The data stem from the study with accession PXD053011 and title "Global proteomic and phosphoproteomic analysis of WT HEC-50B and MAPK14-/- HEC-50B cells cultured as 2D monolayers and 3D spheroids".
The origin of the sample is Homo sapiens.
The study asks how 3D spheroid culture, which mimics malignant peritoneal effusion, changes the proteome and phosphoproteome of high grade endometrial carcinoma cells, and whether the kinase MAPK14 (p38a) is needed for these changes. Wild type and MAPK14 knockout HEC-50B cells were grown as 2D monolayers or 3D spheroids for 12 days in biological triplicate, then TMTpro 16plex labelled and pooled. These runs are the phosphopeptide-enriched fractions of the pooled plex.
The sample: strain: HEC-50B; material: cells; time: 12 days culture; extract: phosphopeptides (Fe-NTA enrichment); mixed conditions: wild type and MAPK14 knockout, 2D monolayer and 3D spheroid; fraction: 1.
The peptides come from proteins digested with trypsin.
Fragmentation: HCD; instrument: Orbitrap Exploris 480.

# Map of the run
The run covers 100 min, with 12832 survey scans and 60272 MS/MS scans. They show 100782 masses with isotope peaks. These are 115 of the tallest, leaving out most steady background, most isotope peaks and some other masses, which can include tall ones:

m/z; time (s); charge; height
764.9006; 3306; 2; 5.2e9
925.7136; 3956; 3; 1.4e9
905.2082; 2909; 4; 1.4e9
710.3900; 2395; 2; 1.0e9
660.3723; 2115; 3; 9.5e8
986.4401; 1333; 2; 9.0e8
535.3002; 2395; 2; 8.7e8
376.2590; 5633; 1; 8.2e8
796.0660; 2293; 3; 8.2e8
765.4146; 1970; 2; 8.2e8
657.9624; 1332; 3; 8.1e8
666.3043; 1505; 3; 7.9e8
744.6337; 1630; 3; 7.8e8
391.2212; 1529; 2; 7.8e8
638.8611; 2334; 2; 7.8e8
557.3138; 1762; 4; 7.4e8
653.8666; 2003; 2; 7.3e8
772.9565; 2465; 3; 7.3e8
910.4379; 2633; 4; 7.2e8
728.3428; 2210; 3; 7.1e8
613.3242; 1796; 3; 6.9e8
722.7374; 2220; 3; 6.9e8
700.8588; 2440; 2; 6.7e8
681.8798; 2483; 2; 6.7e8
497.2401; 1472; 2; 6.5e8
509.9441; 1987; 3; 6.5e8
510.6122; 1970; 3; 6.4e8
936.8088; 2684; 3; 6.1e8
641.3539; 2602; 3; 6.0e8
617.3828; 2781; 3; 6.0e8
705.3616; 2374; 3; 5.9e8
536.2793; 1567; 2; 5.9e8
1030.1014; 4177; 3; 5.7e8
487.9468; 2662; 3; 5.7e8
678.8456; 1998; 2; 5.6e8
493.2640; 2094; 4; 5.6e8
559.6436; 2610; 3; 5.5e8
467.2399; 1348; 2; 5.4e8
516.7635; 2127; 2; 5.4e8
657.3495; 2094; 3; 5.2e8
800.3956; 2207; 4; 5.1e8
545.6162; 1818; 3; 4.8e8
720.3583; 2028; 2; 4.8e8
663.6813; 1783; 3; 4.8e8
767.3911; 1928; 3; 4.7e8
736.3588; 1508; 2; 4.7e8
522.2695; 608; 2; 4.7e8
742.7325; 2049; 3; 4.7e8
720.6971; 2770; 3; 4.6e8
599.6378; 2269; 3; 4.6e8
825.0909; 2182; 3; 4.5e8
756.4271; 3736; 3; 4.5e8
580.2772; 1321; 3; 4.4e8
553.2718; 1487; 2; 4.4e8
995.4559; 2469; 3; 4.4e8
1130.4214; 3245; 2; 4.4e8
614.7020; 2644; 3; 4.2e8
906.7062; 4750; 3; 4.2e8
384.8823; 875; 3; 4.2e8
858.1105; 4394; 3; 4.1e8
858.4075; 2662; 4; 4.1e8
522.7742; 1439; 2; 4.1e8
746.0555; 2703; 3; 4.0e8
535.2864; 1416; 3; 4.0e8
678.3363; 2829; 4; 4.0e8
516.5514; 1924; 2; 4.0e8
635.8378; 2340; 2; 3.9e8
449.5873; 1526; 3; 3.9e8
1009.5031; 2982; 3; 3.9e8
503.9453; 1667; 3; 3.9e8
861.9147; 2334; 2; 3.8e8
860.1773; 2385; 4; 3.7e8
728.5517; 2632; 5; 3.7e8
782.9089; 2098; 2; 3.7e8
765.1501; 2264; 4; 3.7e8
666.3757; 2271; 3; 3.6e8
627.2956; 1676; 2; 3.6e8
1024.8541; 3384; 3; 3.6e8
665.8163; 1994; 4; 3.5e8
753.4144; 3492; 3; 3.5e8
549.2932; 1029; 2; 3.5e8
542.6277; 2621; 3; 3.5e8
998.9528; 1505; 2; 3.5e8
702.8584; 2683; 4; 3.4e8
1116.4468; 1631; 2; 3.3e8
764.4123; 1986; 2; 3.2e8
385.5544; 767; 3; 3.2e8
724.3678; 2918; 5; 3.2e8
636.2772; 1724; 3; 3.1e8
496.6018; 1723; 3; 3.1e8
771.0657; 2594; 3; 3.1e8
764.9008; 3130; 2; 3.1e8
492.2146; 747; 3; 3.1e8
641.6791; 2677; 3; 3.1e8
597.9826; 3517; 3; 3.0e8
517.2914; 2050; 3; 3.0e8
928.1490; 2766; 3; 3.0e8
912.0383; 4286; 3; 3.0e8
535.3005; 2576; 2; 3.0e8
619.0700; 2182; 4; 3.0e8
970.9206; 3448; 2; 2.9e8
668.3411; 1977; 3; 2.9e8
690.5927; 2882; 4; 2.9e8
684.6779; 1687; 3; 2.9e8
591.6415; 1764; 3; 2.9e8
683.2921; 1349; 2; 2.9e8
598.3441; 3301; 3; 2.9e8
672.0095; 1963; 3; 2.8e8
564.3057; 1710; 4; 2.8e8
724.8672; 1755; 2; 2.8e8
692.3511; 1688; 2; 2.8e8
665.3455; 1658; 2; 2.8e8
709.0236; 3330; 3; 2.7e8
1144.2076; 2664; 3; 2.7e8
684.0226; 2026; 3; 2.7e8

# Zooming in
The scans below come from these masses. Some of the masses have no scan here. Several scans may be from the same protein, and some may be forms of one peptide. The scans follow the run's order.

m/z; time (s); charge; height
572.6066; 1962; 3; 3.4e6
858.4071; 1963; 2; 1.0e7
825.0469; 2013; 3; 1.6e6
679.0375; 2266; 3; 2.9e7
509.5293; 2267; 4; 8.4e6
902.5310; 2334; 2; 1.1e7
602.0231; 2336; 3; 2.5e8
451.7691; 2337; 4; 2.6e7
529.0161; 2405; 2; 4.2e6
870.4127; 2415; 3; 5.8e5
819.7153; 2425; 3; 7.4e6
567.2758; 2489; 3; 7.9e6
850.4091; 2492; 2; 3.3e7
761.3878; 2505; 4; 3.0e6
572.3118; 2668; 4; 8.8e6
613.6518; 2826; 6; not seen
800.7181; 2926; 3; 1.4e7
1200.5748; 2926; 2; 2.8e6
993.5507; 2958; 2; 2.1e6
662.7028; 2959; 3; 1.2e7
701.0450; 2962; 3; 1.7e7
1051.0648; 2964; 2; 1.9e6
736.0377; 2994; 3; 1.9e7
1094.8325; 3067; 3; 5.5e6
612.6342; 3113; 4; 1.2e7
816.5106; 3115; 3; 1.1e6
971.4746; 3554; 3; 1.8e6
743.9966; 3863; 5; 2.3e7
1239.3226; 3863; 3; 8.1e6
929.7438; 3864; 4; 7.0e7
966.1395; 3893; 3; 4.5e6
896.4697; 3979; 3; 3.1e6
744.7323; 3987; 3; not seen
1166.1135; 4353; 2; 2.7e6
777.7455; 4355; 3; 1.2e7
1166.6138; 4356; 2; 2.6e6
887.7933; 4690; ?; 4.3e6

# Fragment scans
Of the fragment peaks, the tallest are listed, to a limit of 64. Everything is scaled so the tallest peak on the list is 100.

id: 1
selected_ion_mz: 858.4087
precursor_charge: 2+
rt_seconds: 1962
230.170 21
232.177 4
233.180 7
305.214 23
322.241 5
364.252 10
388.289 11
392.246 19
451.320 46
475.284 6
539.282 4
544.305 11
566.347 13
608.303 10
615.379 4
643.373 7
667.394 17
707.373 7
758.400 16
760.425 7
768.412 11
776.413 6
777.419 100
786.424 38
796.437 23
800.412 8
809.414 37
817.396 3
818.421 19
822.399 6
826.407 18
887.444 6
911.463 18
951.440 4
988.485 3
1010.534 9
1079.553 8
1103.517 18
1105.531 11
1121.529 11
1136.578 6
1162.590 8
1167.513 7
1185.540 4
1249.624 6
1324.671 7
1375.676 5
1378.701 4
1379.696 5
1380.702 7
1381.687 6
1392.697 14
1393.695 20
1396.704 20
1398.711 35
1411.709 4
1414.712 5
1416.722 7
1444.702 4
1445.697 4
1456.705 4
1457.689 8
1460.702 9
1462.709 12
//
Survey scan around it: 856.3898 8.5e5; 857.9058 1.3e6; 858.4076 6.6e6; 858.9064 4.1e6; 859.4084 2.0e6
Ions assigned:
y1 +K(tmtpro)	451.320
y2 +D	566.347
y3 +T	667.394
y4 +E	796.437
y5 +D	911.463
y6 +V	1010.534
b1 +(tmtpro)-S	392.246
b2 +M(ox)	539.282
y7-98	1079.553
b2-64	475.284
b3-98	608.303
b4-98	707.373
b5-98	822.399
b6-98	951.440
b8-98	1167.513
a1	364.252
p-98^2	809.414
p-64^2	826.407
whole tag	305.214
Proposed sequence: (tmtpro)-SM(ox)S(ph)VDETDK(tmtpro)
Assignment confidence: secure
From: Cordon-bleu protein-like 1 (COBLL1, Q53SF7)

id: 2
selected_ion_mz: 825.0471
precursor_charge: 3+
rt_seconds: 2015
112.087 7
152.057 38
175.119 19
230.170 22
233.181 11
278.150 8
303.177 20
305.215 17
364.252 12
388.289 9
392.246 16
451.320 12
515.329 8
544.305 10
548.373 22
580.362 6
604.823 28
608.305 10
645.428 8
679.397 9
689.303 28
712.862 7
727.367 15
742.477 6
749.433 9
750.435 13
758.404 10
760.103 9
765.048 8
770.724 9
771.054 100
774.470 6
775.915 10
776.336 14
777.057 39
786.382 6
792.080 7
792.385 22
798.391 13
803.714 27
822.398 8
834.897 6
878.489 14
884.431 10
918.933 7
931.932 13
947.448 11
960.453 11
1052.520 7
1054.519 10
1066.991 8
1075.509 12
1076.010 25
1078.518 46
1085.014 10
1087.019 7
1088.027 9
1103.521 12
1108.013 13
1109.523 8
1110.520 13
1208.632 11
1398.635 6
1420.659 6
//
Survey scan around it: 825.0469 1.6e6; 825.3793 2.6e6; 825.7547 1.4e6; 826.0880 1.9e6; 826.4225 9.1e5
Ions assigned:
y1 +R	175.119
y3 +AG	303.177
y6 +PC(cam)E	689.303
y7 +S	776.336
y8 +K(tmtpro)	1208.632
y8^2	604.823
y10^2 +TD	712.862
y12^2 +DE	834.897
y13^2 +V	884.431
b1 +(tmtpro)-S	392.246
y14-98^2	918.933
b3-98	608.305
b5-98	822.398
a1	364.252
p-98^3	792.385
p-64^3	803.714
Imm-R-17	112.087
whole tag	305.215
Proposed sequence: (tmtpro)-SM(ox)S(ph)VDETDK(tmtpro)SPC(cam)EAGR
Assignment confidence: secure
From: Cordon-bleu protein-like 1 (COBLL1, Q53SF7)

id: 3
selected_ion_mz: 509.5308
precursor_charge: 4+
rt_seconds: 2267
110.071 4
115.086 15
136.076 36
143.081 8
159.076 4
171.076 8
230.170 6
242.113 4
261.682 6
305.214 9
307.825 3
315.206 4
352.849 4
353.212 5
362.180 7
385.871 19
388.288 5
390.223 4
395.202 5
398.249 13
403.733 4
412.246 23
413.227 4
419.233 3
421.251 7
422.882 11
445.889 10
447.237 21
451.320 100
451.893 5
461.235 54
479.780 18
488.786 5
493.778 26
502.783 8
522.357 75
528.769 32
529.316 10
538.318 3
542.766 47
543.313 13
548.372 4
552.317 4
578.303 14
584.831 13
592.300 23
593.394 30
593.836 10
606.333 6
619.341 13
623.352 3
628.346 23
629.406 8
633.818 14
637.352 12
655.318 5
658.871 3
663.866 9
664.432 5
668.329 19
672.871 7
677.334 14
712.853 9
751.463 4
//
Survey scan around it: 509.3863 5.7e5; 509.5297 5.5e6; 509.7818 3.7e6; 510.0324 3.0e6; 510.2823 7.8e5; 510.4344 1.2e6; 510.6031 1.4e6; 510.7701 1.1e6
Ions assigned:
y1 +K(tmtpro)	451.320
y2 +A	522.357
y2^2	261.682
y3 +A	593.394
y4 +A	664.432
y5 +S	751.463
b5^2	461.235
b5^3	307.825
b6^2 +Y	542.766
b6^3	362.180
b7^2 +V	592.300
b7^3	395.202
b3-98	629.406
b3-98^2	315.206
b5-98^2	412.246
b6-98^2	493.778
b7-98^2	543.313
b8-98^2	593.836
b8-18^2	633.818
b9-98^2	637.352
b9-18^2	677.334
b10-98^2	672.871
b10-18^2	712.853
internal AA-28	115.086
internal AA	143.081
internal SA	159.076
Imm-H	110.071
Imm-Y	136.076
whole tag	305.214
Proposed sequence: (tmtpro)-RVS(ph)GHYVTSAAAK(tmtpro)
Assignment confidence: secure
From: Cordon-bleu protein-like 1 (COBLL1, Q53SF7)

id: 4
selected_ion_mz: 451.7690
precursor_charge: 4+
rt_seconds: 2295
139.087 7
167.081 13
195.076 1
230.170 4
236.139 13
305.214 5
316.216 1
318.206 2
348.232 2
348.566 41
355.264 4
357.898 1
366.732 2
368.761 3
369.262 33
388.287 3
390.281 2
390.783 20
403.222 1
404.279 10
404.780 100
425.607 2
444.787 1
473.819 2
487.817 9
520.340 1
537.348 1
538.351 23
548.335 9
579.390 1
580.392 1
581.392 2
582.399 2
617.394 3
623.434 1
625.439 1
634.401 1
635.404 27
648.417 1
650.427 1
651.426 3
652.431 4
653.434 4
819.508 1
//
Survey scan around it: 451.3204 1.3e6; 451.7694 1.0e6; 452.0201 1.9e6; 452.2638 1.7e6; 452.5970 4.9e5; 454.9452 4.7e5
Ions assigned:
y2 +SK(tmtpro)	538.351
y3 +P	635.404
y3^2	318.206
y4^2 +P	366.732
b1^2 +(tmtpro)-K(tmtpro)	369.262
b2^2 +A	404.780
y2-18	520.340
y3-18	617.394
b4-98^2	487.817
whole tag	305.214
Proposed sequence: (tmtpro)-K(tmtpro)APS(ph)PPSK(tmtpro)
Assignment confidence: secure
From: Cordon-bleu protein-like 1 (COBLL1, Q53SF7)

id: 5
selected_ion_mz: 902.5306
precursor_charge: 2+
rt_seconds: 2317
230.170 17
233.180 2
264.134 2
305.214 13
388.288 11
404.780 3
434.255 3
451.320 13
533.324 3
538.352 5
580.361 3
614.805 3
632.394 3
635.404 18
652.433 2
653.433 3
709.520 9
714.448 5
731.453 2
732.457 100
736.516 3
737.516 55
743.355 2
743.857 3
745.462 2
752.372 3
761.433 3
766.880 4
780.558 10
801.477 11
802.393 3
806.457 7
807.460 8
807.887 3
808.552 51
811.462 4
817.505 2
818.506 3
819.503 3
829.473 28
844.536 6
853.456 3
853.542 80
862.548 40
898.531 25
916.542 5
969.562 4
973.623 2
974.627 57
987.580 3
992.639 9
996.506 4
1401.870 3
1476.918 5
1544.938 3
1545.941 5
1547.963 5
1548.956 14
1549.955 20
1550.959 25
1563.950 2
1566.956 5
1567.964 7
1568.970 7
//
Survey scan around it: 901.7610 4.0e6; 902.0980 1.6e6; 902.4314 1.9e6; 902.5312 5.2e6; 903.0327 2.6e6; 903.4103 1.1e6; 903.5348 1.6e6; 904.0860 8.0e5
Ions assigned:
y1 +K(tmtpro)	451.320
y2 +S	538.352
y3 +P	635.404
y4 +P	732.457
y6 +PS(ph)	996.506
b1 +(tmtpro)-K(tmtpro)	737.516
b2 +A	808.552
y4-18	714.448
y5-98	801.477
y6-98	898.531
y7-98	969.562
b4-98	974.627
a1	709.520
a2	780.558
p-98^2	853.542
whole tag	305.214
Proposed sequence: (tmtpro)-K(tmtpro)APS(ph)PPSK(tmtpro)
Assignment confidence: secure
From: Cordon-bleu protein-like 1 (COBLL1, Q53SF7)

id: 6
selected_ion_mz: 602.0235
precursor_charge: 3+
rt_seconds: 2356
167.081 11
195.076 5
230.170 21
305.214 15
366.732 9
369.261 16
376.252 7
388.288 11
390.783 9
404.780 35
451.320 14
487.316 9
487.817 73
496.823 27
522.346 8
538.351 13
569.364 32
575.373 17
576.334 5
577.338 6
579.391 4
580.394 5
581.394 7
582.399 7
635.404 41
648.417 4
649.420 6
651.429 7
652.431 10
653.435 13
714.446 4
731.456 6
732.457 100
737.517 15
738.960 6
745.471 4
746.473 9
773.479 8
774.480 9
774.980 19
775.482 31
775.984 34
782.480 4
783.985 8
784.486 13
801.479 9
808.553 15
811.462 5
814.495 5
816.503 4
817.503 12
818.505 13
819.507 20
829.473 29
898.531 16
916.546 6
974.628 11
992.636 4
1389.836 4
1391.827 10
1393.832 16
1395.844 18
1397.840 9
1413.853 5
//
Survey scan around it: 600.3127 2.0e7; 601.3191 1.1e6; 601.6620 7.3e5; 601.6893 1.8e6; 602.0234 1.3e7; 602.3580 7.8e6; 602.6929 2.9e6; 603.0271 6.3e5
The same neutral mass as scan 4, in a different charge state. Recurring here: that scan's b1^2, b2^2, y2, y3 and y4^2.
Ions assigned:
y1 +K(tmtpro)	451.320
y2 +S	538.351
y3 +P	635.404
y4 +P	732.457
y4^2	366.732
b1 +(tmtpro)-K(tmtpro)	737.517
b1^2	369.261
b2 +A	808.553
b2^2	404.780
y4-18	714.446
y5-98	801.479
y6-98	898.531
b4-98	974.628
b4-98^2	487.817
p-98^3	569.364
whole tag	305.214
Proposed sequence: (tmtpro)-K(tmtpro)APS(ph)PPSK(tmtpro)
Assignment confidence: secure
From: Cordon-bleu protein-like 1 (COBLL1, Q53SF7)

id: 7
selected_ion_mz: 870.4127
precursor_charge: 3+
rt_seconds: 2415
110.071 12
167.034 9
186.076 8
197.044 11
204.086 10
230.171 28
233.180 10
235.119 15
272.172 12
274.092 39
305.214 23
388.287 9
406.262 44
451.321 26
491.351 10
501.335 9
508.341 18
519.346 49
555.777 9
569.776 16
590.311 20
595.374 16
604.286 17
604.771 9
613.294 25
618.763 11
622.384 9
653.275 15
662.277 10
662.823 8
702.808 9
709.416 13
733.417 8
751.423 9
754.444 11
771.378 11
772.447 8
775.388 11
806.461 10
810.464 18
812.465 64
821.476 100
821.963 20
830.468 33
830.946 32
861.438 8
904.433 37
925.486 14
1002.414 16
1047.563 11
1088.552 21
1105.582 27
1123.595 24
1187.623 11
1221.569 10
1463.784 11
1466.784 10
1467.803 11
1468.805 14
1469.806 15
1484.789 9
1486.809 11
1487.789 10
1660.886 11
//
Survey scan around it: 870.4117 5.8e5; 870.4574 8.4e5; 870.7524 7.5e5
Ions assigned:
y1 +K(tmtpro)	451.321
y2 +G	508.341
y3 +N	622.384
y4 +S	709.416
y5 +T	810.464
y6 +D	925.486
y7 +Y	1088.552
y8 +V	1187.623
b6	1002.414
b8^2 +PH	618.763
b9^2 +S	662.277
b3-98	590.311
b5-98	775.388
b6-98	904.433
b8-98^2	569.776
b9-98^2	613.294
b9-18^2	653.275
b10-98^2	662.823
b10-18^2	702.808
Imm-H	110.071
whole tag	305.214
Proposed sequence: (tmtpro)-S(ph)TDGQEPHSVVYDTSNGK(tmtpro)
Assignment confidence: uncertain
Lower-ranked matches: (tmtpro)-ST(ph)DGQEPHSVVYDTSNGK(tmtpro), outside chance
Positional isomers that this scan does not fully resolve.
From: Cordon-bleu protein-like 1 (COBLL1, Q53SF7)

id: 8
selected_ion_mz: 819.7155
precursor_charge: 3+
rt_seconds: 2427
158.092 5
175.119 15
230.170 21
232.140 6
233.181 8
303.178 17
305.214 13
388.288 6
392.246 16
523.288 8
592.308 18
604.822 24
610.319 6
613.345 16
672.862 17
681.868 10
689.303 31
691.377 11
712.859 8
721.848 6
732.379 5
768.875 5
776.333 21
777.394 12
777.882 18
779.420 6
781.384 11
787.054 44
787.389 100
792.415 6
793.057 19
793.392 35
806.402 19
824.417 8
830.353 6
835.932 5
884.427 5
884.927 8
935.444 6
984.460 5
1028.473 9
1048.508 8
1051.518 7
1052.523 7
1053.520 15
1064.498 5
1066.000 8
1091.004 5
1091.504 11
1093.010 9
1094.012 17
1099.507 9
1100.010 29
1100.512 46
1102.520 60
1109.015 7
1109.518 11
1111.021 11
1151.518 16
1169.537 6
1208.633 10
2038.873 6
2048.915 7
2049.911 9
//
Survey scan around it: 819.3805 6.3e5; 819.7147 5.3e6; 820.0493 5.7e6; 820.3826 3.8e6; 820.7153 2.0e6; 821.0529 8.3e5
Compared with scan 2, the neutral mass is about 15.99 Da lighter. Shared peaks include scan 2's y1, y3, y6, y7, y8, y8^2, y10^2 and y13^2.
Ions assigned:
y1 +R	175.119
y2 +G	232.140
y3 +A	303.178
y6 +PC(cam)E	689.303
y7 +S	776.333
y8 +K(tmtpro)	1208.633
y8^2	604.822
y10^2 +TD	712.859
y13^2 +VDE	884.427
b1 +(tmtpro)-S	392.246
b2 +M	523.288
b10^2	884.927
y1-17	158.092
y11-17^2	768.875
y15-98^2	984.460
b3-98	592.308
b4-98	691.377
b5-98	806.402
b6-98	935.444
b8-98	1151.518
b9-98^2	792.415
b10-98^2	835.932
p-98^3	787.054
whole tag	305.214
p-98^3 13C	787.389
Proposed sequence: (tmtpro)-SMS(ph)VDETDK(tmtpro)SPC(cam)EAGR
Assignment confidence: secure
From: Cordon-bleu protein-like 1 (COBLL1, Q53SF7)

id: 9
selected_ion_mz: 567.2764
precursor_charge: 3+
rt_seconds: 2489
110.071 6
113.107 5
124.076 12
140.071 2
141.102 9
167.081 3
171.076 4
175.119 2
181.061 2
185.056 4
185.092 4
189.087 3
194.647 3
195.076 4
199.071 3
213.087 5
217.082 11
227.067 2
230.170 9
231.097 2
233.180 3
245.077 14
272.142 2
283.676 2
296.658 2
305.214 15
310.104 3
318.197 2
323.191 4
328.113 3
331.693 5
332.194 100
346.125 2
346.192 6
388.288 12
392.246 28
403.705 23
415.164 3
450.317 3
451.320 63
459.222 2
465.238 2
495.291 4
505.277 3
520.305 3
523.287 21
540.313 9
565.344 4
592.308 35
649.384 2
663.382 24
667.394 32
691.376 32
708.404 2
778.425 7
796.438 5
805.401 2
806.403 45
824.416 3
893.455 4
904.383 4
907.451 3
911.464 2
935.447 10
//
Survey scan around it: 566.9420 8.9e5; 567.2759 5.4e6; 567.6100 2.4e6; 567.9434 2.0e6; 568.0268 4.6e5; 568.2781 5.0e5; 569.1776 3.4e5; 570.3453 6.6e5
Relative to scan 1, this peptide measures about 16.00 Da lighter. The peaks in common include that scan's b1, y1, y3, y4 and y5. Shifted by that mass: that scan's b2 to 523.287.
Ions assigned:
y1 +K(tmtpro)	451.320
y2^2 +D	283.676
y3 +T	667.394
y4 +E	796.438
y5 +D	911.464
b1 +(tmtpro)-S	392.246
b2 +M	523.287
b5 +S(ph)VD	904.383
y3-18	649.384
y4-18	778.425
y5-18	893.455
b2-18	505.277
b3-98	592.308
b4-98	691.376
b5-98	806.403
b6-98	935.447
a2	495.291
internal TD-28	189.087
internal TD-18	199.071
internal ET-18	213.087
internal TD	217.082
internal DE-18	227.067
internal ET	231.097
internal DE	245.077
internal DET-18	328.113
internal DET	346.125
whole tag	305.214
Proposed sequence: (tmtpro)-SMS(ph)VDETDK(tmtpro)
Assignment confidence: secure
From: Cordon-bleu protein-like 1 (COBLL1, Q53SF7)

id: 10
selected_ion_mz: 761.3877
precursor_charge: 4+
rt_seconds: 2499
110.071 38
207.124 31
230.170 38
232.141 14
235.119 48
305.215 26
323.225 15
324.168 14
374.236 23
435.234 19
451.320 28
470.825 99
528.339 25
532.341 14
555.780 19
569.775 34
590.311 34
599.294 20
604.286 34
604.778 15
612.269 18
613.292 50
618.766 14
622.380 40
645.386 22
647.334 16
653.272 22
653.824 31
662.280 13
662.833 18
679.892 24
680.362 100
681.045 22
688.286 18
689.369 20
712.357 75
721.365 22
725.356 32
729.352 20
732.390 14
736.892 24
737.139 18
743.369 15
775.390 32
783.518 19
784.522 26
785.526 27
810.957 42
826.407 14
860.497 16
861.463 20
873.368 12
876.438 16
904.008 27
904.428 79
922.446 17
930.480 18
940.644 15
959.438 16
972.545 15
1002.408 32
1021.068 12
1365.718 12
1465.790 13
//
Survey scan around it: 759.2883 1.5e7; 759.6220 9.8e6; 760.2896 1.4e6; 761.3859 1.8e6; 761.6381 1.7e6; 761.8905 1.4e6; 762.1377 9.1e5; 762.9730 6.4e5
Ions assigned: nothing assigned
Proposed sequence: unidentified

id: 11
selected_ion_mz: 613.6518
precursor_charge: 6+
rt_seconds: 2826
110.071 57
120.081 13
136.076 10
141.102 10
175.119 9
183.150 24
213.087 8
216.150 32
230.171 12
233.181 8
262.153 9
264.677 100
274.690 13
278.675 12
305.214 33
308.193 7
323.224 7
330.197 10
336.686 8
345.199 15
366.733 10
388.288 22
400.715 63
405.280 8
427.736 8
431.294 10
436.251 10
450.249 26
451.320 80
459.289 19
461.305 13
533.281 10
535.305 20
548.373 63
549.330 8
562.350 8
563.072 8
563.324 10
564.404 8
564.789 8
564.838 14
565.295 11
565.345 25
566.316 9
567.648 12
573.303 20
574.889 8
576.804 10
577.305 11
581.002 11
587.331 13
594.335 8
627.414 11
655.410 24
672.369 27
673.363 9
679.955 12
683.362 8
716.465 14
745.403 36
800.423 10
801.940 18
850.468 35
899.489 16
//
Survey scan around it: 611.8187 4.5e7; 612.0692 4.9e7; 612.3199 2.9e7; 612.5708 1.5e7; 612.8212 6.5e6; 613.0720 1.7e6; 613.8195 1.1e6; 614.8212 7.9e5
Ions assigned:
y1 +K(tmtpro)	451.320
y2 +P	548.373
y2^2	274.690
y4 +PA	716.465
y5^2 +K(tmtpro)	574.889
y7^2 +PL	679.955
b2 +(tmtpro)-TE	535.305
b3 +H	672.369
b3^2	336.686
b4 +Q	800.423
b4^2	400.715
b5 +V	899.489
b5^2	450.249
b7-98^2	533.281
b8-98^2	576.804
Imm-H	110.071
whole tag	305.214
b8-98^2 13C	577.305
Proposed sequence: (tmtpro)-TEHQVPS(ph)SVSS(ph)PDDAMVSPLK(tmtpro)PAPK(tmtpro)
Assignment confidence: outside chance
Lower-ranked matches: (tmtpro)-TEHQVPSS(ph)VSS(ph)PDDAMVSPLK(tmtpro)PAPK(tmtpro), outside chance; (tmtpro)-TEHQVPS(ph)SVSSPDDAMVS(ph)PLK(tmtpro)PAPK(tmtpro), outside chance; (tmtpro)-TEHQVPS(ph)SVS(ph)SPDDAMVSPLK(tmtpro)PAPK(tmtpro), outside chance
Positional isomers that this scan does not fully resolve.
From: Cordon-bleu protein-like 1 (COBLL1, Q53SF7), if the peptide is right

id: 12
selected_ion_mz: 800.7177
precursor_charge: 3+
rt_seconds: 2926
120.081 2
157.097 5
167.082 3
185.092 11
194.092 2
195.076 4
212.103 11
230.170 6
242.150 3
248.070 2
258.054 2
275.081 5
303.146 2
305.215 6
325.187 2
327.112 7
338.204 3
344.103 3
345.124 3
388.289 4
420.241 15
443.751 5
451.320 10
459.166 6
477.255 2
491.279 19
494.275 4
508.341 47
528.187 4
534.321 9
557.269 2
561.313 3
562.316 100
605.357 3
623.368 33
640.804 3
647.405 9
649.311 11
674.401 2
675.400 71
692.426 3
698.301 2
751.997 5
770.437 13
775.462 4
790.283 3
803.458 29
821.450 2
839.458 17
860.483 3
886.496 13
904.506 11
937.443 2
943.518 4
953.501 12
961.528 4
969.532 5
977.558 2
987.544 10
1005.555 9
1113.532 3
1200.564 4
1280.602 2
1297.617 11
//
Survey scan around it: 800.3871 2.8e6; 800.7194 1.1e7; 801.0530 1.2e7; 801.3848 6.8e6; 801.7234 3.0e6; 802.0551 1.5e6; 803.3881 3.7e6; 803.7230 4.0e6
Ions assigned:
y1 +K(tmtpro)	451.320
y2 +G	508.341
y3 +D	623.368
y4 +F	770.437
y5 +S(ph)	937.443
y9^2	698.301
b1 +(tmtpro)-D	420.241
b2 +A	491.279
b3 +A	562.316
b4 +I	675.400
b5 +Q	803.458
b6 +T	904.506
b7 +T	1005.555
y3-18	605.357
y5-98	839.458
y6-98	953.501
y6-98^2	477.255
y7-98	1113.532
y7-98^2	557.269
y8-98	1200.564
y9-98	1297.617
y9-98^2	649.311
b6-18	886.496
b7-18	987.544
a3	534.321
a4	647.405
a5	775.462
a7	977.558
internal PS-28	157.097
internal PS-18	167.082
internal PS	185.092
internal IQ	242.150
internal SC(cam)	248.070
internal C(cam)N	275.081
internal PSC(cam)-18	327.112
internal PSC(cam)	345.124
internal PSC(cam)N	459.166
Imm-F	120.081
whole tag	305.215
Proposed sequence: (tmtpro)-DAAIQTTPSC(cam)NS(ph)FDGK(tmtpro)
Assignment confidence: secure
From: Cordon-bleu protein-like 1 (COBLL1, Q53SF7)

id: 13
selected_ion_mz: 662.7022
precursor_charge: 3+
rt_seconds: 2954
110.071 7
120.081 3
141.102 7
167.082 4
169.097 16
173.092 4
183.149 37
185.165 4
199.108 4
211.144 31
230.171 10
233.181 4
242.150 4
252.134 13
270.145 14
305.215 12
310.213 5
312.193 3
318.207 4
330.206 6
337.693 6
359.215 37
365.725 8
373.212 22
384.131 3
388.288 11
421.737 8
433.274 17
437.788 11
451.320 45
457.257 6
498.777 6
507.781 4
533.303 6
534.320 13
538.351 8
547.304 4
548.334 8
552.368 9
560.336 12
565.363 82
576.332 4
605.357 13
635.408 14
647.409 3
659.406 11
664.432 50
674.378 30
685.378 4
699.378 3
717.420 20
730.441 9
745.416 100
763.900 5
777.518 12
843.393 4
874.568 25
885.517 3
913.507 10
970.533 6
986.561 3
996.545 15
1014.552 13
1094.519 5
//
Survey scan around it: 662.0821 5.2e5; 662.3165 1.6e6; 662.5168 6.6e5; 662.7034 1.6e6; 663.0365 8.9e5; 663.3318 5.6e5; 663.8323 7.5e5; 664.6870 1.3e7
Ions assigned:
y1 +K(tmtpro)	451.320
y2 +N	565.363
y3 +V	664.432
y4 +L	777.518
y5 +P	874.568
y5^2	437.788
b1 +(tmtpro)-Q	433.274
b2 +T	534.320
b3 +A	605.357
b5 +S(ph)A	843.393
y2-17	548.334
y3-17	647.409
b4-98	674.378
b5-98	745.416
b7-98	913.507
b8-98	1014.552
b8-18	1094.519
internal AP-28	141.102
internal AP	169.097
internal TA	173.092
internal PL-28	183.149
internal TP	199.108
internal PL	211.144
internal PAT-18	252.134
internal PAT	270.145
internal PLV	310.213
internal TPL	312.193
whole tag	305.215
Proposed sequence: (tmtpro)-QTAS(ph)APATPLVNK(tmtpro)
Assignment confidence: secure
From: Cordon-bleu protein-like 1 (COBLL1, Q53SF7)

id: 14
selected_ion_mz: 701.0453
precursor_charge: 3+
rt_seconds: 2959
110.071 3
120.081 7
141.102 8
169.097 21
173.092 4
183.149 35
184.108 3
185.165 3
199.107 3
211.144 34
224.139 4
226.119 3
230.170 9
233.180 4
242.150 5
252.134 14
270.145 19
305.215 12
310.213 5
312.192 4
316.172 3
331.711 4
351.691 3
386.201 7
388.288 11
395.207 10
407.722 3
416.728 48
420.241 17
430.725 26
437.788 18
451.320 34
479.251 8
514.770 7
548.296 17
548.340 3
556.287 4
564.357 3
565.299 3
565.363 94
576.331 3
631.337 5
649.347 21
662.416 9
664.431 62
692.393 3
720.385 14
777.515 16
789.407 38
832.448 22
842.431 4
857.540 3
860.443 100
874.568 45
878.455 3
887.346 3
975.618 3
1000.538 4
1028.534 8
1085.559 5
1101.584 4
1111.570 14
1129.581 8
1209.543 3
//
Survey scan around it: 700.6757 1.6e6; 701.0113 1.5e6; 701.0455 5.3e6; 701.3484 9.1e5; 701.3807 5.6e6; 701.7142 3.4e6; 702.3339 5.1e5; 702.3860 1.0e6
Compared with scan 13, this peptide measures about 115.03 Da heavier. Recurring here: that scan's y1, y2, y3, y4, y5 and y5^2. Shifted by that mass: scan 13's b1 to 548.296 (b2 here), b2 to 649.347 (b3 here), b3 to 720.385 (b4 here).
Ions assigned:
y1 +K(tmtpro)	451.320
y2 +N	565.363
y3 +V	664.431
y4 +L	777.515
y5 +P	874.568
y5^2	437.788
y6 +T	975.618
b1 +(tmtpro)-D	420.241
b2 +Q	548.296
b3 +T	649.347
b4 +A	720.385
y2-17	548.340
y5-17	857.540
y13-18^2	832.448
b3-18	631.337
b5-98	789.407
b6-98	860.443
b8-98	1028.534
b9-98	1129.581
b9-18	1209.543
a4	692.393
internal AP-28	141.102
internal AP	169.097
internal TA	173.092
internal PL-28	183.149
internal TP	199.107
internal PL	211.144
internal PAT-18	252.134
internal PAT	270.145
internal PLV	310.213
internal TPL	312.192
whole tag	305.215
Proposed sequence: (tmtpro)-DQTAS(ph)APATPLVNK(tmtpro)
Assignment confidence: secure
From: Cordon-bleu protein-like 1 (COBLL1, Q53SF7)

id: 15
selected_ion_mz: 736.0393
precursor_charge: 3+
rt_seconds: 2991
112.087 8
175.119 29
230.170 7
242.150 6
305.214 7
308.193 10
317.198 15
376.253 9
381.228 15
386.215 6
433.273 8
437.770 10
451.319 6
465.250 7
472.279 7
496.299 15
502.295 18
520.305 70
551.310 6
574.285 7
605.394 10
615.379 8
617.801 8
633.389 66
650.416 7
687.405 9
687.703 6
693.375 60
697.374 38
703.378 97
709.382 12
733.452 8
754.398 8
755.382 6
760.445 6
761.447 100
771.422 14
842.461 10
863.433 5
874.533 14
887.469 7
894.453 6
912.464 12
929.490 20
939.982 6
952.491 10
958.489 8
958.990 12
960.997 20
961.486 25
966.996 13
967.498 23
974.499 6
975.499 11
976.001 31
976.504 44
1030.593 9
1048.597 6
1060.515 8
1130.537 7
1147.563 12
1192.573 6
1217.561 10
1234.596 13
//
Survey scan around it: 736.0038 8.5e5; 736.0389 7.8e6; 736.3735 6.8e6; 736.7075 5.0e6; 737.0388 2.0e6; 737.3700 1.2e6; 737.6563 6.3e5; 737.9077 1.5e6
Ions assigned:
y1 +R	175.119
b1 +(tmtpro)-A	376.253
b2 +G	433.273
b3 +S	520.305
b4 +L	633.389
b5 +Q	761.447
b6 +L	874.533
b8 +SS	1048.597
y7-98	771.422
y7-98^2	386.215
y8-98	842.461
y9-98	929.490
y9-98^2	465.250
y11-98	1147.563
y11-98^2	574.285
y12-98	1234.596
y12-98^2	617.801
b3-18	502.295
b4-18	615.379
b8-18	1030.593
a4	605.394
a5	733.452
p-98^3	703.378
internal LQ	242.150
Imm-R-17	112.087
whole tag	305.214
Proposed sequence: (tmtpro)-AGSLQLSSMSAGNSS(ph)LRR
Assignment confidence: uncertain
Lower-ranked matches: (tmtpro)-AGSLQLSSMSAGNS(ph)SLRR, uncertain
Positional isomers that this scan does not fully resolve.
From: Cordon-bleu protein-like 1 (COBLL1, Q53SF7)

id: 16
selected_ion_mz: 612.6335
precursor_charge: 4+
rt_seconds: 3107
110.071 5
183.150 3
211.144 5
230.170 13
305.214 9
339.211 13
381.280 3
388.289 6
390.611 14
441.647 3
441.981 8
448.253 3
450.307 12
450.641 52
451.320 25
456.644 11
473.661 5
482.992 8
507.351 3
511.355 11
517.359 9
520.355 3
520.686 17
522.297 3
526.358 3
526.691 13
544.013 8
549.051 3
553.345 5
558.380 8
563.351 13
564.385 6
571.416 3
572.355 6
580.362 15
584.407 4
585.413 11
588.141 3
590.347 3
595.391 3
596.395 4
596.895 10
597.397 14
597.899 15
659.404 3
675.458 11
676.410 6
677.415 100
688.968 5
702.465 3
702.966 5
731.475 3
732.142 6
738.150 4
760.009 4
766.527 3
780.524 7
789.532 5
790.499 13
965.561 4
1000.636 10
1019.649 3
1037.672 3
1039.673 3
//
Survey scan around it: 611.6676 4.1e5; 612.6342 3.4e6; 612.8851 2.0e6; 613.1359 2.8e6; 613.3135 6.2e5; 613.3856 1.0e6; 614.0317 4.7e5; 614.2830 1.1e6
Ions assigned:
y1 +K(tmtpro)	451.320
y2 +E	580.362
y3 +P	677.415
y3^2	339.211
y4 +I	790.499
y6 +PI	1000.636
b2^2 +(tmtpro)-K(tmtpro)K(tmtpro)	585.413
b2^3	390.611
b6^3	553.345
y3-18	659.404
b4-98^2	675.458
b6-98^2	780.524
p-98^4	588.141
whole tag	305.214
Proposed sequence: (tmtpro)-K(tmtpro)K(tmtpro)PT(ph)PIIPEK(tmtpro)
Assignment confidence: secure
From: Cordon-bleu protein-like 1 (COBLL1, Q53SF7)

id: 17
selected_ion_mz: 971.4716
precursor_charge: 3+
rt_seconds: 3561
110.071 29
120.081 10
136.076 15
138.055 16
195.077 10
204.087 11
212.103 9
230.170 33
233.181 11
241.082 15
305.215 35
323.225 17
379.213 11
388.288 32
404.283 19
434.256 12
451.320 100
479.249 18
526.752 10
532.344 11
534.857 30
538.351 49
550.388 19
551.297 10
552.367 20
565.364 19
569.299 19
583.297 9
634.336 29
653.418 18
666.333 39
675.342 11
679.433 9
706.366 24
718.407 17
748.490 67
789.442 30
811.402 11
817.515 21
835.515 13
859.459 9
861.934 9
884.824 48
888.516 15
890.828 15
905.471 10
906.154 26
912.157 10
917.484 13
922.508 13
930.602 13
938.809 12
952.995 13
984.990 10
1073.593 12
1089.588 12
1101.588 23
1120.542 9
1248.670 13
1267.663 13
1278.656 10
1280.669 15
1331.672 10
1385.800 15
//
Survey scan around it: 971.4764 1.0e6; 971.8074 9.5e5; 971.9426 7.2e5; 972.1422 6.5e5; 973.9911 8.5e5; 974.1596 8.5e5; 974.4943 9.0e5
Ions assigned:
y1 +K(tmtpro)	451.320
y2 +S	538.351
y4 +PL	748.490
b1 +(tmtpro)-E	434.256
b3 +AE	634.336
b5 +RD	905.471
b6^2 +M(ox)	526.752
b7^2 +L	583.297
y5-98	817.515
y6-98	930.602
y10-98	1385.800
b7-64	1101.588
b9-98	1331.672
b9-98^2	666.333
p-98^3	938.809
whole tag	305.215
Proposed sequence: (tmtpro)-EAERDM(ox)LPS(ph)PEQTLS(ph)PLSK(tmtpro)
Assignment confidence: probable
Lower-ranked matches: (tmtpro)-EAERDM(ox)LPS(ph)PEQT(ph)LSPLSK(tmtpro), outside chance
Positional isomers that this scan does not fully resolve.
From: Cordon-bleu protein-like 1 (COBLL1, Q53SF7)

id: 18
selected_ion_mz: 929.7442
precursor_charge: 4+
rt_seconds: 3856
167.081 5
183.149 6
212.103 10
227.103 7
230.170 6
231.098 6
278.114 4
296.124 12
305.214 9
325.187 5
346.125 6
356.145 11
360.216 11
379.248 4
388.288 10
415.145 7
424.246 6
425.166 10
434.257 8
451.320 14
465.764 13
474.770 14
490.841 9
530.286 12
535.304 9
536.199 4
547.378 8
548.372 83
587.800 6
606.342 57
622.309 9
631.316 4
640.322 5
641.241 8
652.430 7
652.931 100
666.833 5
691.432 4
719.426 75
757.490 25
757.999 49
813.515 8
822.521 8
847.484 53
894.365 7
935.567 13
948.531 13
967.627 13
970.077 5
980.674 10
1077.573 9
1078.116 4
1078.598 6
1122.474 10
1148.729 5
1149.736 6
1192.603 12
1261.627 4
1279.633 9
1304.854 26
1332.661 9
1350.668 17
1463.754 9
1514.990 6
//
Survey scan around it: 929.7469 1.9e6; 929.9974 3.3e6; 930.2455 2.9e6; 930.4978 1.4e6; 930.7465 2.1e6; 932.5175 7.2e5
Ions assigned:
y1 +K(tmtpro)	451.320
y2 +P	548.372
y3 +K(tmtpro)	980.674
y3^2	490.841
y4^2 +L	547.378
y6 +PN	1304.854
y6^2	652.931
y8 +PL	1514.990
y8^2	757.999
y9^2 +E	822.521
y11^2 +PE	935.567
b1 +(tmtpro)-E	434.257
b2 +T	535.304
b3 +A	606.342
b4 +I	719.426
b5 +Q	847.484
b6 +T	948.531
b7 +E	1077.573
b8 +D	1192.603
b9 +S	1279.633
b10 +A	1350.668
b11 +I	1463.754
y9-18^2	813.515
y12-98^2	970.077
y14-98^2	1078.116
b9-18	1261.627
b10-18	1332.661
a4	691.432
internal PN	212.103
internal PE	227.103
internal TE	231.098
internal LPN	325.187
internal TED	346.125
internal PEE	356.145
internal PNLK(tmtpro)	757.490
internal PLPNLK(tmtpro)	967.627
whole tag	305.214
Proposed sequence: (tmtpro)-ETAIQTEDSAISES(ph)PEEPLPNLK(tmtpro)PK(tmtpro)
Assignment confidence: probable
From: Cordon-bleu protein-like 1 (COBLL1, Q53SF7)

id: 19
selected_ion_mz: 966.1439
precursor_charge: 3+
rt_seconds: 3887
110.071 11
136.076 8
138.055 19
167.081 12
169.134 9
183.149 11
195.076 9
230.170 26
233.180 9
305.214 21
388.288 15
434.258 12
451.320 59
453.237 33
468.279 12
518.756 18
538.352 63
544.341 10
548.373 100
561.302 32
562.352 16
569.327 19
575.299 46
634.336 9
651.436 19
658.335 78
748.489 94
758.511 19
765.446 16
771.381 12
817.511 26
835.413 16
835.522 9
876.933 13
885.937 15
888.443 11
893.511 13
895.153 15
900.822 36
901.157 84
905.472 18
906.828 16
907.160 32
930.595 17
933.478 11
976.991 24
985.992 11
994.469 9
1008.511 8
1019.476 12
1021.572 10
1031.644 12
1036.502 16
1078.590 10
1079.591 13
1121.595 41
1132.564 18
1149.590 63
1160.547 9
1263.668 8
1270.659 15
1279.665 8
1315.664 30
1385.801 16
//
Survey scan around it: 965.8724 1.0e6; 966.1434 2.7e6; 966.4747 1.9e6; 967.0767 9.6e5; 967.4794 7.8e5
Compared with scan 17, the neutral mass is about 15.98 Da lighter. Recurring here: scan 17's b1, b3, b5, y1, y2 and y4. Moved by the same mass, divided by the ion's charge: that scan's b6^2 to 518.756, b7^2 to 575.299.
Ions assigned:
y1 +K(tmtpro)	451.320
y2 +S	538.352
y3 +L	651.436
y4 +P	748.489
b1 +(tmtpro)-E	434.258
b3 +AE	634.336
b5 +RD	905.472
b5^2	453.237
b6 +M	1036.502
b6^2	518.756
b7 +L	1149.590
b7^2	575.299
y5-98	817.511
y6-98	930.595
y7-98	1031.644
y10-98	1385.801
b5-17	888.443
b6-17	1019.476
b7-17	1132.564
b9-98	1315.664
b9-98^2	658.335
b11-98^2	771.381
b12-98^2	835.413
b13-98^2	885.937
a6	1008.511
a7	1121.595
p-98^3	933.478
whole tag	305.214
Proposed sequence: (tmtpro)-EAERDMLPS(ph)PEQTLS(ph)PLSK(tmtpro)
Assignment confidence: secure
From: Cordon-bleu protein-like 1 (COBLL1, Q53SF7)
Probably mixed in: (tmtpro)-YTPVQQGPVGVNVTYGGDPIPK(tmtpro), 3+, precursor 965.54. Ions: y2 548.373, b2 569.327, y4 758.511, b4 765.446, b5 893.511, b7 1078.590

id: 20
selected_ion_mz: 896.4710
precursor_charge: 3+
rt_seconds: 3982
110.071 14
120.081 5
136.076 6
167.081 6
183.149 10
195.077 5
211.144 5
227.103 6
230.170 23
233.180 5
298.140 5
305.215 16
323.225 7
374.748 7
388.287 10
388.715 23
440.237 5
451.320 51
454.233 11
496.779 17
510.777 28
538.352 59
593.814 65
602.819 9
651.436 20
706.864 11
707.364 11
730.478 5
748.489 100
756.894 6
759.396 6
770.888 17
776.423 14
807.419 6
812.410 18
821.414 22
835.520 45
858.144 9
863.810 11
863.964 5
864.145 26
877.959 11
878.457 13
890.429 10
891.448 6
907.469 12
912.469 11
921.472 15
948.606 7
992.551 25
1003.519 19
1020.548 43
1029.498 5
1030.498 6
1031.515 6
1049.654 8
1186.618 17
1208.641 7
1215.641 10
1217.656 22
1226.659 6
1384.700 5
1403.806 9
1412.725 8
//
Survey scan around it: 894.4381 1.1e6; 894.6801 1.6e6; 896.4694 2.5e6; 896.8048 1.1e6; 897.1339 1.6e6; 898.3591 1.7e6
Relative to scan 19, this peptide measures about 209.02 Da lighter. The peaks in common include that scan's y1, y2, y3 and y4.
Ions assigned:
y1 +K(tmtpro)	451.320
y2 +S	538.352
y3 +L	651.436
y4 +P	748.489
y4^2	374.748
y5 +S	835.520
y6 +L	948.606
y7 +T	1049.654
y10 +PEQ	1403.806
b4	776.423
b4^2	388.715
b5 +M	907.469
b5^2	454.233
b6 +L	1020.548
b6^2	510.777
y4-18	730.478
b4-17	759.396
b5-17	890.429
b6-17	1003.519
b8-98	1186.618
b8-98^2	593.814
b10-98	1412.725
b10-98^2	706.864
b11-98^2	770.888
b12-98^2	821.414
b13-98^2	877.959
b14-98^2	921.472
a6	992.551
p-98^3	863.810
internal LP-28	183.149
internal LP	211.144
internal PE	227.103
whole tag	305.215
b10-98^2 13C	707.364
p-98^3 13C	864.145
b13-98^2 13C	878.457
Proposed sequence: (tmtpro)-AERDMLPS(ph)PEQTLSPLSK(tmtpro)
Assignment confidence: secure
From: Cordon-bleu protein-like 1 (COBLL1, Q53SF7)

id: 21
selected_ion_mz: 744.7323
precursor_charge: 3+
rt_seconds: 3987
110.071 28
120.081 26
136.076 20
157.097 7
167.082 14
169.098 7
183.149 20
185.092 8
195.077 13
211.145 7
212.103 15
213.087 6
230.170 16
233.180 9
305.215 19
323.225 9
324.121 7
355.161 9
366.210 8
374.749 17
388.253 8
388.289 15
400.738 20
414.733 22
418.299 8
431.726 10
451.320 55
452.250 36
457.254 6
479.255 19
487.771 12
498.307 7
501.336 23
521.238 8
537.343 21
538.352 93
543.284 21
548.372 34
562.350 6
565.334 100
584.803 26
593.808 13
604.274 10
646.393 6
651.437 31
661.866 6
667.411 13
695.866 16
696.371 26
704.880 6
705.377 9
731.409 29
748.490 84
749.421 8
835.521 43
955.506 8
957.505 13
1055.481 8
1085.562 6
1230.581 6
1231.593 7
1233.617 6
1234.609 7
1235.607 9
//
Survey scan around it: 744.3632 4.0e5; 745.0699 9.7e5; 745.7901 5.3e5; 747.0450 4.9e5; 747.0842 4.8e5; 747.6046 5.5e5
Compared with scan 17, the neutral mass is about 680.22 Da lighter. Shared peaks include that scan's y1, y2 and y4.
Ions assigned:
y1 +K(tmtpro)	451.320
y2 +S	538.352
y3 +L	651.437
y4 +P	748.490
y4^2	374.749
y5 +S	835.521
b1 +(tmtpro)-M(ox)	452.250
b2 +L	565.334
b6	1055.481
b2-64	501.336
b4-98	731.409
b6-98	957.505
b7-98	1085.562
a2	537.343
internal SP-28	157.097
internal SP-18	167.082
internal LP-28	183.149
internal SP	185.092
internal LP	211.145
internal PEQ	355.161
whole tag	305.215
Proposed sequence: (tmtpro)-M(ox)LPS(ph)PEQTLSPLSK(tmtpro)
Assignment confidence: secure
From: Cordon-bleu protein-like 1 (COBLL1, Q53SF7)

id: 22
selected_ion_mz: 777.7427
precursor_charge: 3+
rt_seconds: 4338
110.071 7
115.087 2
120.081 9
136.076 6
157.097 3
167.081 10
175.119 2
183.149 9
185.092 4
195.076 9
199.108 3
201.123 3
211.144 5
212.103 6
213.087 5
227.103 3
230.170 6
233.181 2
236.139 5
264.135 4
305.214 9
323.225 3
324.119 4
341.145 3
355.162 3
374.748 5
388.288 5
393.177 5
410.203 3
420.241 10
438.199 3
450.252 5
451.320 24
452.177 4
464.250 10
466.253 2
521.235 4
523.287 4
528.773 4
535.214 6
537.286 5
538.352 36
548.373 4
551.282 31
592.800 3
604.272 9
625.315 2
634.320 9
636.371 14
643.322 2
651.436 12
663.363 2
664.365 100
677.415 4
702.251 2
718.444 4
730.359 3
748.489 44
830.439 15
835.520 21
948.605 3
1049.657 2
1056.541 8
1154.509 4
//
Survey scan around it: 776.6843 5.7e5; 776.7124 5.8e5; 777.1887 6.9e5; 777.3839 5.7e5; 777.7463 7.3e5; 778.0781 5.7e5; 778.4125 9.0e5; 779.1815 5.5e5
Compared with scan 20, the neutral mass is about 356.18 Da lighter. Shared peaks include scan 20's y1, y2, y3, y4, y4^2, y5, y6 and y7. Shifted by that mass: that scan's b4 to 420.241 (b1 here), b5 to 551.282 (b2 here), b6 to 664.365 (b3 here).
Ions assigned:
y1 +K(tmtpro)	451.320
y2 +S	538.352
y3 +L	651.436
y4 +P	748.489
y4^2	374.748
y5 +S	835.520
y6 +L	948.605
y7 +T	1049.657
b1 +(tmtpro)-D	420.241
b2 +M	551.282
b3 +L	664.365
b7	1154.509
b5-98	830.439
b7-98	1056.541
a2	523.287
a3	636.371
internal SP-28	157.097
internal SP-18	167.081
internal LP-28	183.149
internal SP	185.092
internal PE-28	199.108
internal LS	201.123
internal LP	211.144
internal PE	227.103
internal PEQ	355.162
whole tag	305.214
Proposed sequence: (tmtpro)-DMLPS(ph)PEQTLSPLSK(tmtpro)
Assignment confidence: secure
From: Cordon-bleu protein-like 1 (COBLL1, Q53SF7)

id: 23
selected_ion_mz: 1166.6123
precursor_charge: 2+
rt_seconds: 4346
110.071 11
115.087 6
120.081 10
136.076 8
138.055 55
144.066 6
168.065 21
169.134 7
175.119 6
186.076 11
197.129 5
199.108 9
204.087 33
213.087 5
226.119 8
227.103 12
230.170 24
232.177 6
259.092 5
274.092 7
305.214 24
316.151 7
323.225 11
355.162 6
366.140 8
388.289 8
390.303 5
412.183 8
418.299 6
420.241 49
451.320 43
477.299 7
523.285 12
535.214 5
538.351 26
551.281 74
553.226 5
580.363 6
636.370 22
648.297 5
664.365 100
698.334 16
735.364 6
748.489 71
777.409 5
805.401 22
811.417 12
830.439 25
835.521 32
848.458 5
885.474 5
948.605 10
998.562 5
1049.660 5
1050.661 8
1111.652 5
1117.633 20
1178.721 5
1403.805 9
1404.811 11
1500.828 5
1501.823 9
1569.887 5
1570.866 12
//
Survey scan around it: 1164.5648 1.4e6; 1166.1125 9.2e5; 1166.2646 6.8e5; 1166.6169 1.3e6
Ions assigned:
y1 +K(tmtpro)	451.320
y2 +S	538.351
y4 +PL	748.489
y5 +S	835.521
y6 +L	948.605
y7 +T	1049.660
y10 +PEQ	1403.805
b1 +(tmtpro)-D	420.241
b2 +M	551.281
b3 +L	664.365
y12-98	1569.887
b5-98	830.439
a2	523.285
a3	636.370
internal PE-28	199.108
internal PE	227.103
internal PEQ	355.162
whole tag	305.214
y7 13C	1050.661
y10 13C	1404.811
Proposed sequence: (tmtpro)-DMLPS(ph)PEQTLSPLSK(tmtpro) isolated at M+1
Assignment confidence: secure
From: Cordon-bleu protein-like 1 (COBLL1, Q53SF7)

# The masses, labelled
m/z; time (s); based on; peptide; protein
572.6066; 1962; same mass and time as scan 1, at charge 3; (tmtpro)-SM(ox)S(ph)VDETDK(tmtpro); COBLL1
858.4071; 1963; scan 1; (tmtpro)-SM(ox)S(ph)VDETDK(tmtpro); COBLL1
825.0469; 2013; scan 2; (tmtpro)-SM(ox)S(ph)VDETDK(tmtpro)SPC(cam)EAGR; COBLL1
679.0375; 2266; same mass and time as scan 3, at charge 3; (tmtpro)-RVS(ph)GHYVTSAAAK(tmtpro); COBLL1
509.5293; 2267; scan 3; (tmtpro)-RVS(ph)GHYVTSAAAK(tmtpro); COBLL1
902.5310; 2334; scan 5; (tmtpro)-K(tmtpro)APS(ph)PPSK(tmtpro); COBLL1
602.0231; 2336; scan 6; (tmtpro)-K(tmtpro)APS(ph)PPSK(tmtpro); COBLL1
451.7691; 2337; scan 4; (tmtpro)-K(tmtpro)APS(ph)PPSK(tmtpro); COBLL1
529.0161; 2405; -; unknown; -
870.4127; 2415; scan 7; (tmtpro)-S(ph)TDGQEPHSVVYDTSNGK(tmtpro) (site uncertain); COBLL1
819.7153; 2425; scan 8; (tmtpro)-SMS(ph)VDETDK(tmtpro)SPC(cam)EAGR; COBLL1
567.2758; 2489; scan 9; (tmtpro)-SMS(ph)VDETDK(tmtpro); COBLL1
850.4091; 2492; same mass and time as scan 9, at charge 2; (tmtpro)-SMS(ph)VDETDK(tmtpro); COBLL1
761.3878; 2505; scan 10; unknown; -
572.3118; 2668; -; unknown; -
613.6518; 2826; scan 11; (tmtpro)-TEHQVPS(ph)SVSS(ph)PDDAMVSPLK(tmtpro)PAPK(tmtpro) (only a guess); COBLL1, if the peptide is right
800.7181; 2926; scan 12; (tmtpro)-DAAIQTTPSC(cam)NS(ph)FDGK(tmtpro); COBLL1
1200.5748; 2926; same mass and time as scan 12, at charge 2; (tmtpro)-DAAIQTTPSC(cam)NS(ph)FDGK(tmtpro); COBLL1
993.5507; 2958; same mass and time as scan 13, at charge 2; (tmtpro)-QTAS(ph)APATPLVNK(tmtpro); COBLL1
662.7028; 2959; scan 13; (tmtpro)-QTAS(ph)APATPLVNK(tmtpro); COBLL1
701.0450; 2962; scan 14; (tmtpro)-DQTAS(ph)APATPLVNK(tmtpro); COBLL1
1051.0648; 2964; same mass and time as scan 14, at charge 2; (tmtpro)-DQTAS(ph)APATPLVNK(tmtpro); COBLL1
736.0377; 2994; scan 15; (tmtpro)-AGSLQLSSMSAGNSS(ph)LRR (site uncertain); COBLL1
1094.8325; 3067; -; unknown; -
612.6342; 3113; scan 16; (tmtpro)-K(tmtpro)K(tmtpro)PT(ph)PIIPEK(tmtpro); COBLL1
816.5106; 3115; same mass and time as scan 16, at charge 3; (tmtpro)-K(tmtpro)K(tmtpro)PT(ph)PIIPEK(tmtpro); COBLL1
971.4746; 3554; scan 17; (tmtpro)-EAERDM(ox)LPS(ph)PEQTLS(ph)PLSK(tmtpro) (site uncertain); COBLL1
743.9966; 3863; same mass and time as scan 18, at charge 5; (tmtpro)-ETAIQTEDSAISES(ph)PEEPLPNLK(tmtpro)PK(tmtpro); COBLL1
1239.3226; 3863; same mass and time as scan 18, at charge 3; (tmtpro)-ETAIQTEDSAISES(ph)PEEPLPNLK(tmtpro)PK(tmtpro); COBLL1
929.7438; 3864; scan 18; (tmtpro)-ETAIQTEDSAISES(ph)PEEPLPNLK(tmtpro)PK(tmtpro); COBLL1
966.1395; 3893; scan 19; (tmtpro)-EAERDMLPS(ph)PEQTLS(ph)PLSK(tmtpro); COBLL1
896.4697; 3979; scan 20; (tmtpro)-AERDMLPS(ph)PEQTLSPLSK(tmtpro); COBLL1
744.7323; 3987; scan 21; (tmtpro)-M(ox)LPS(ph)PEQTLSPLSK(tmtpro); COBLL1
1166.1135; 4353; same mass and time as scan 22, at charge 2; (tmtpro)-DMLPS(ph)PEQTLSPLSK(tmtpro); COBLL1
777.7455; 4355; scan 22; (tmtpro)-DMLPS(ph)PEQTLSPLSK(tmtpro); COBLL1
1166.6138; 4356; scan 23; (tmtpro)-DMLPS(ph)PEQTLSPLSK(tmtpro) isolated at M+1; COBLL1
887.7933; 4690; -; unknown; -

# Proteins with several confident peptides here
- Scans 1, 2, 3, 4, 5, 6, 7, 8, 9, 12, 13, 14, 15, 16, 17, 18, 19, 20, 21, 22 and 23: 15 peptides of Cordon-bleu protein-like 1 (COBLL1, Q53SF7). These scans cover residues 136-145, 252-265, 324-339, 342-359, 363-370, 483-500, 601-616, 775-799, 874-886 and 903-921 of its 1128 residues. Scan 11 may belong here too.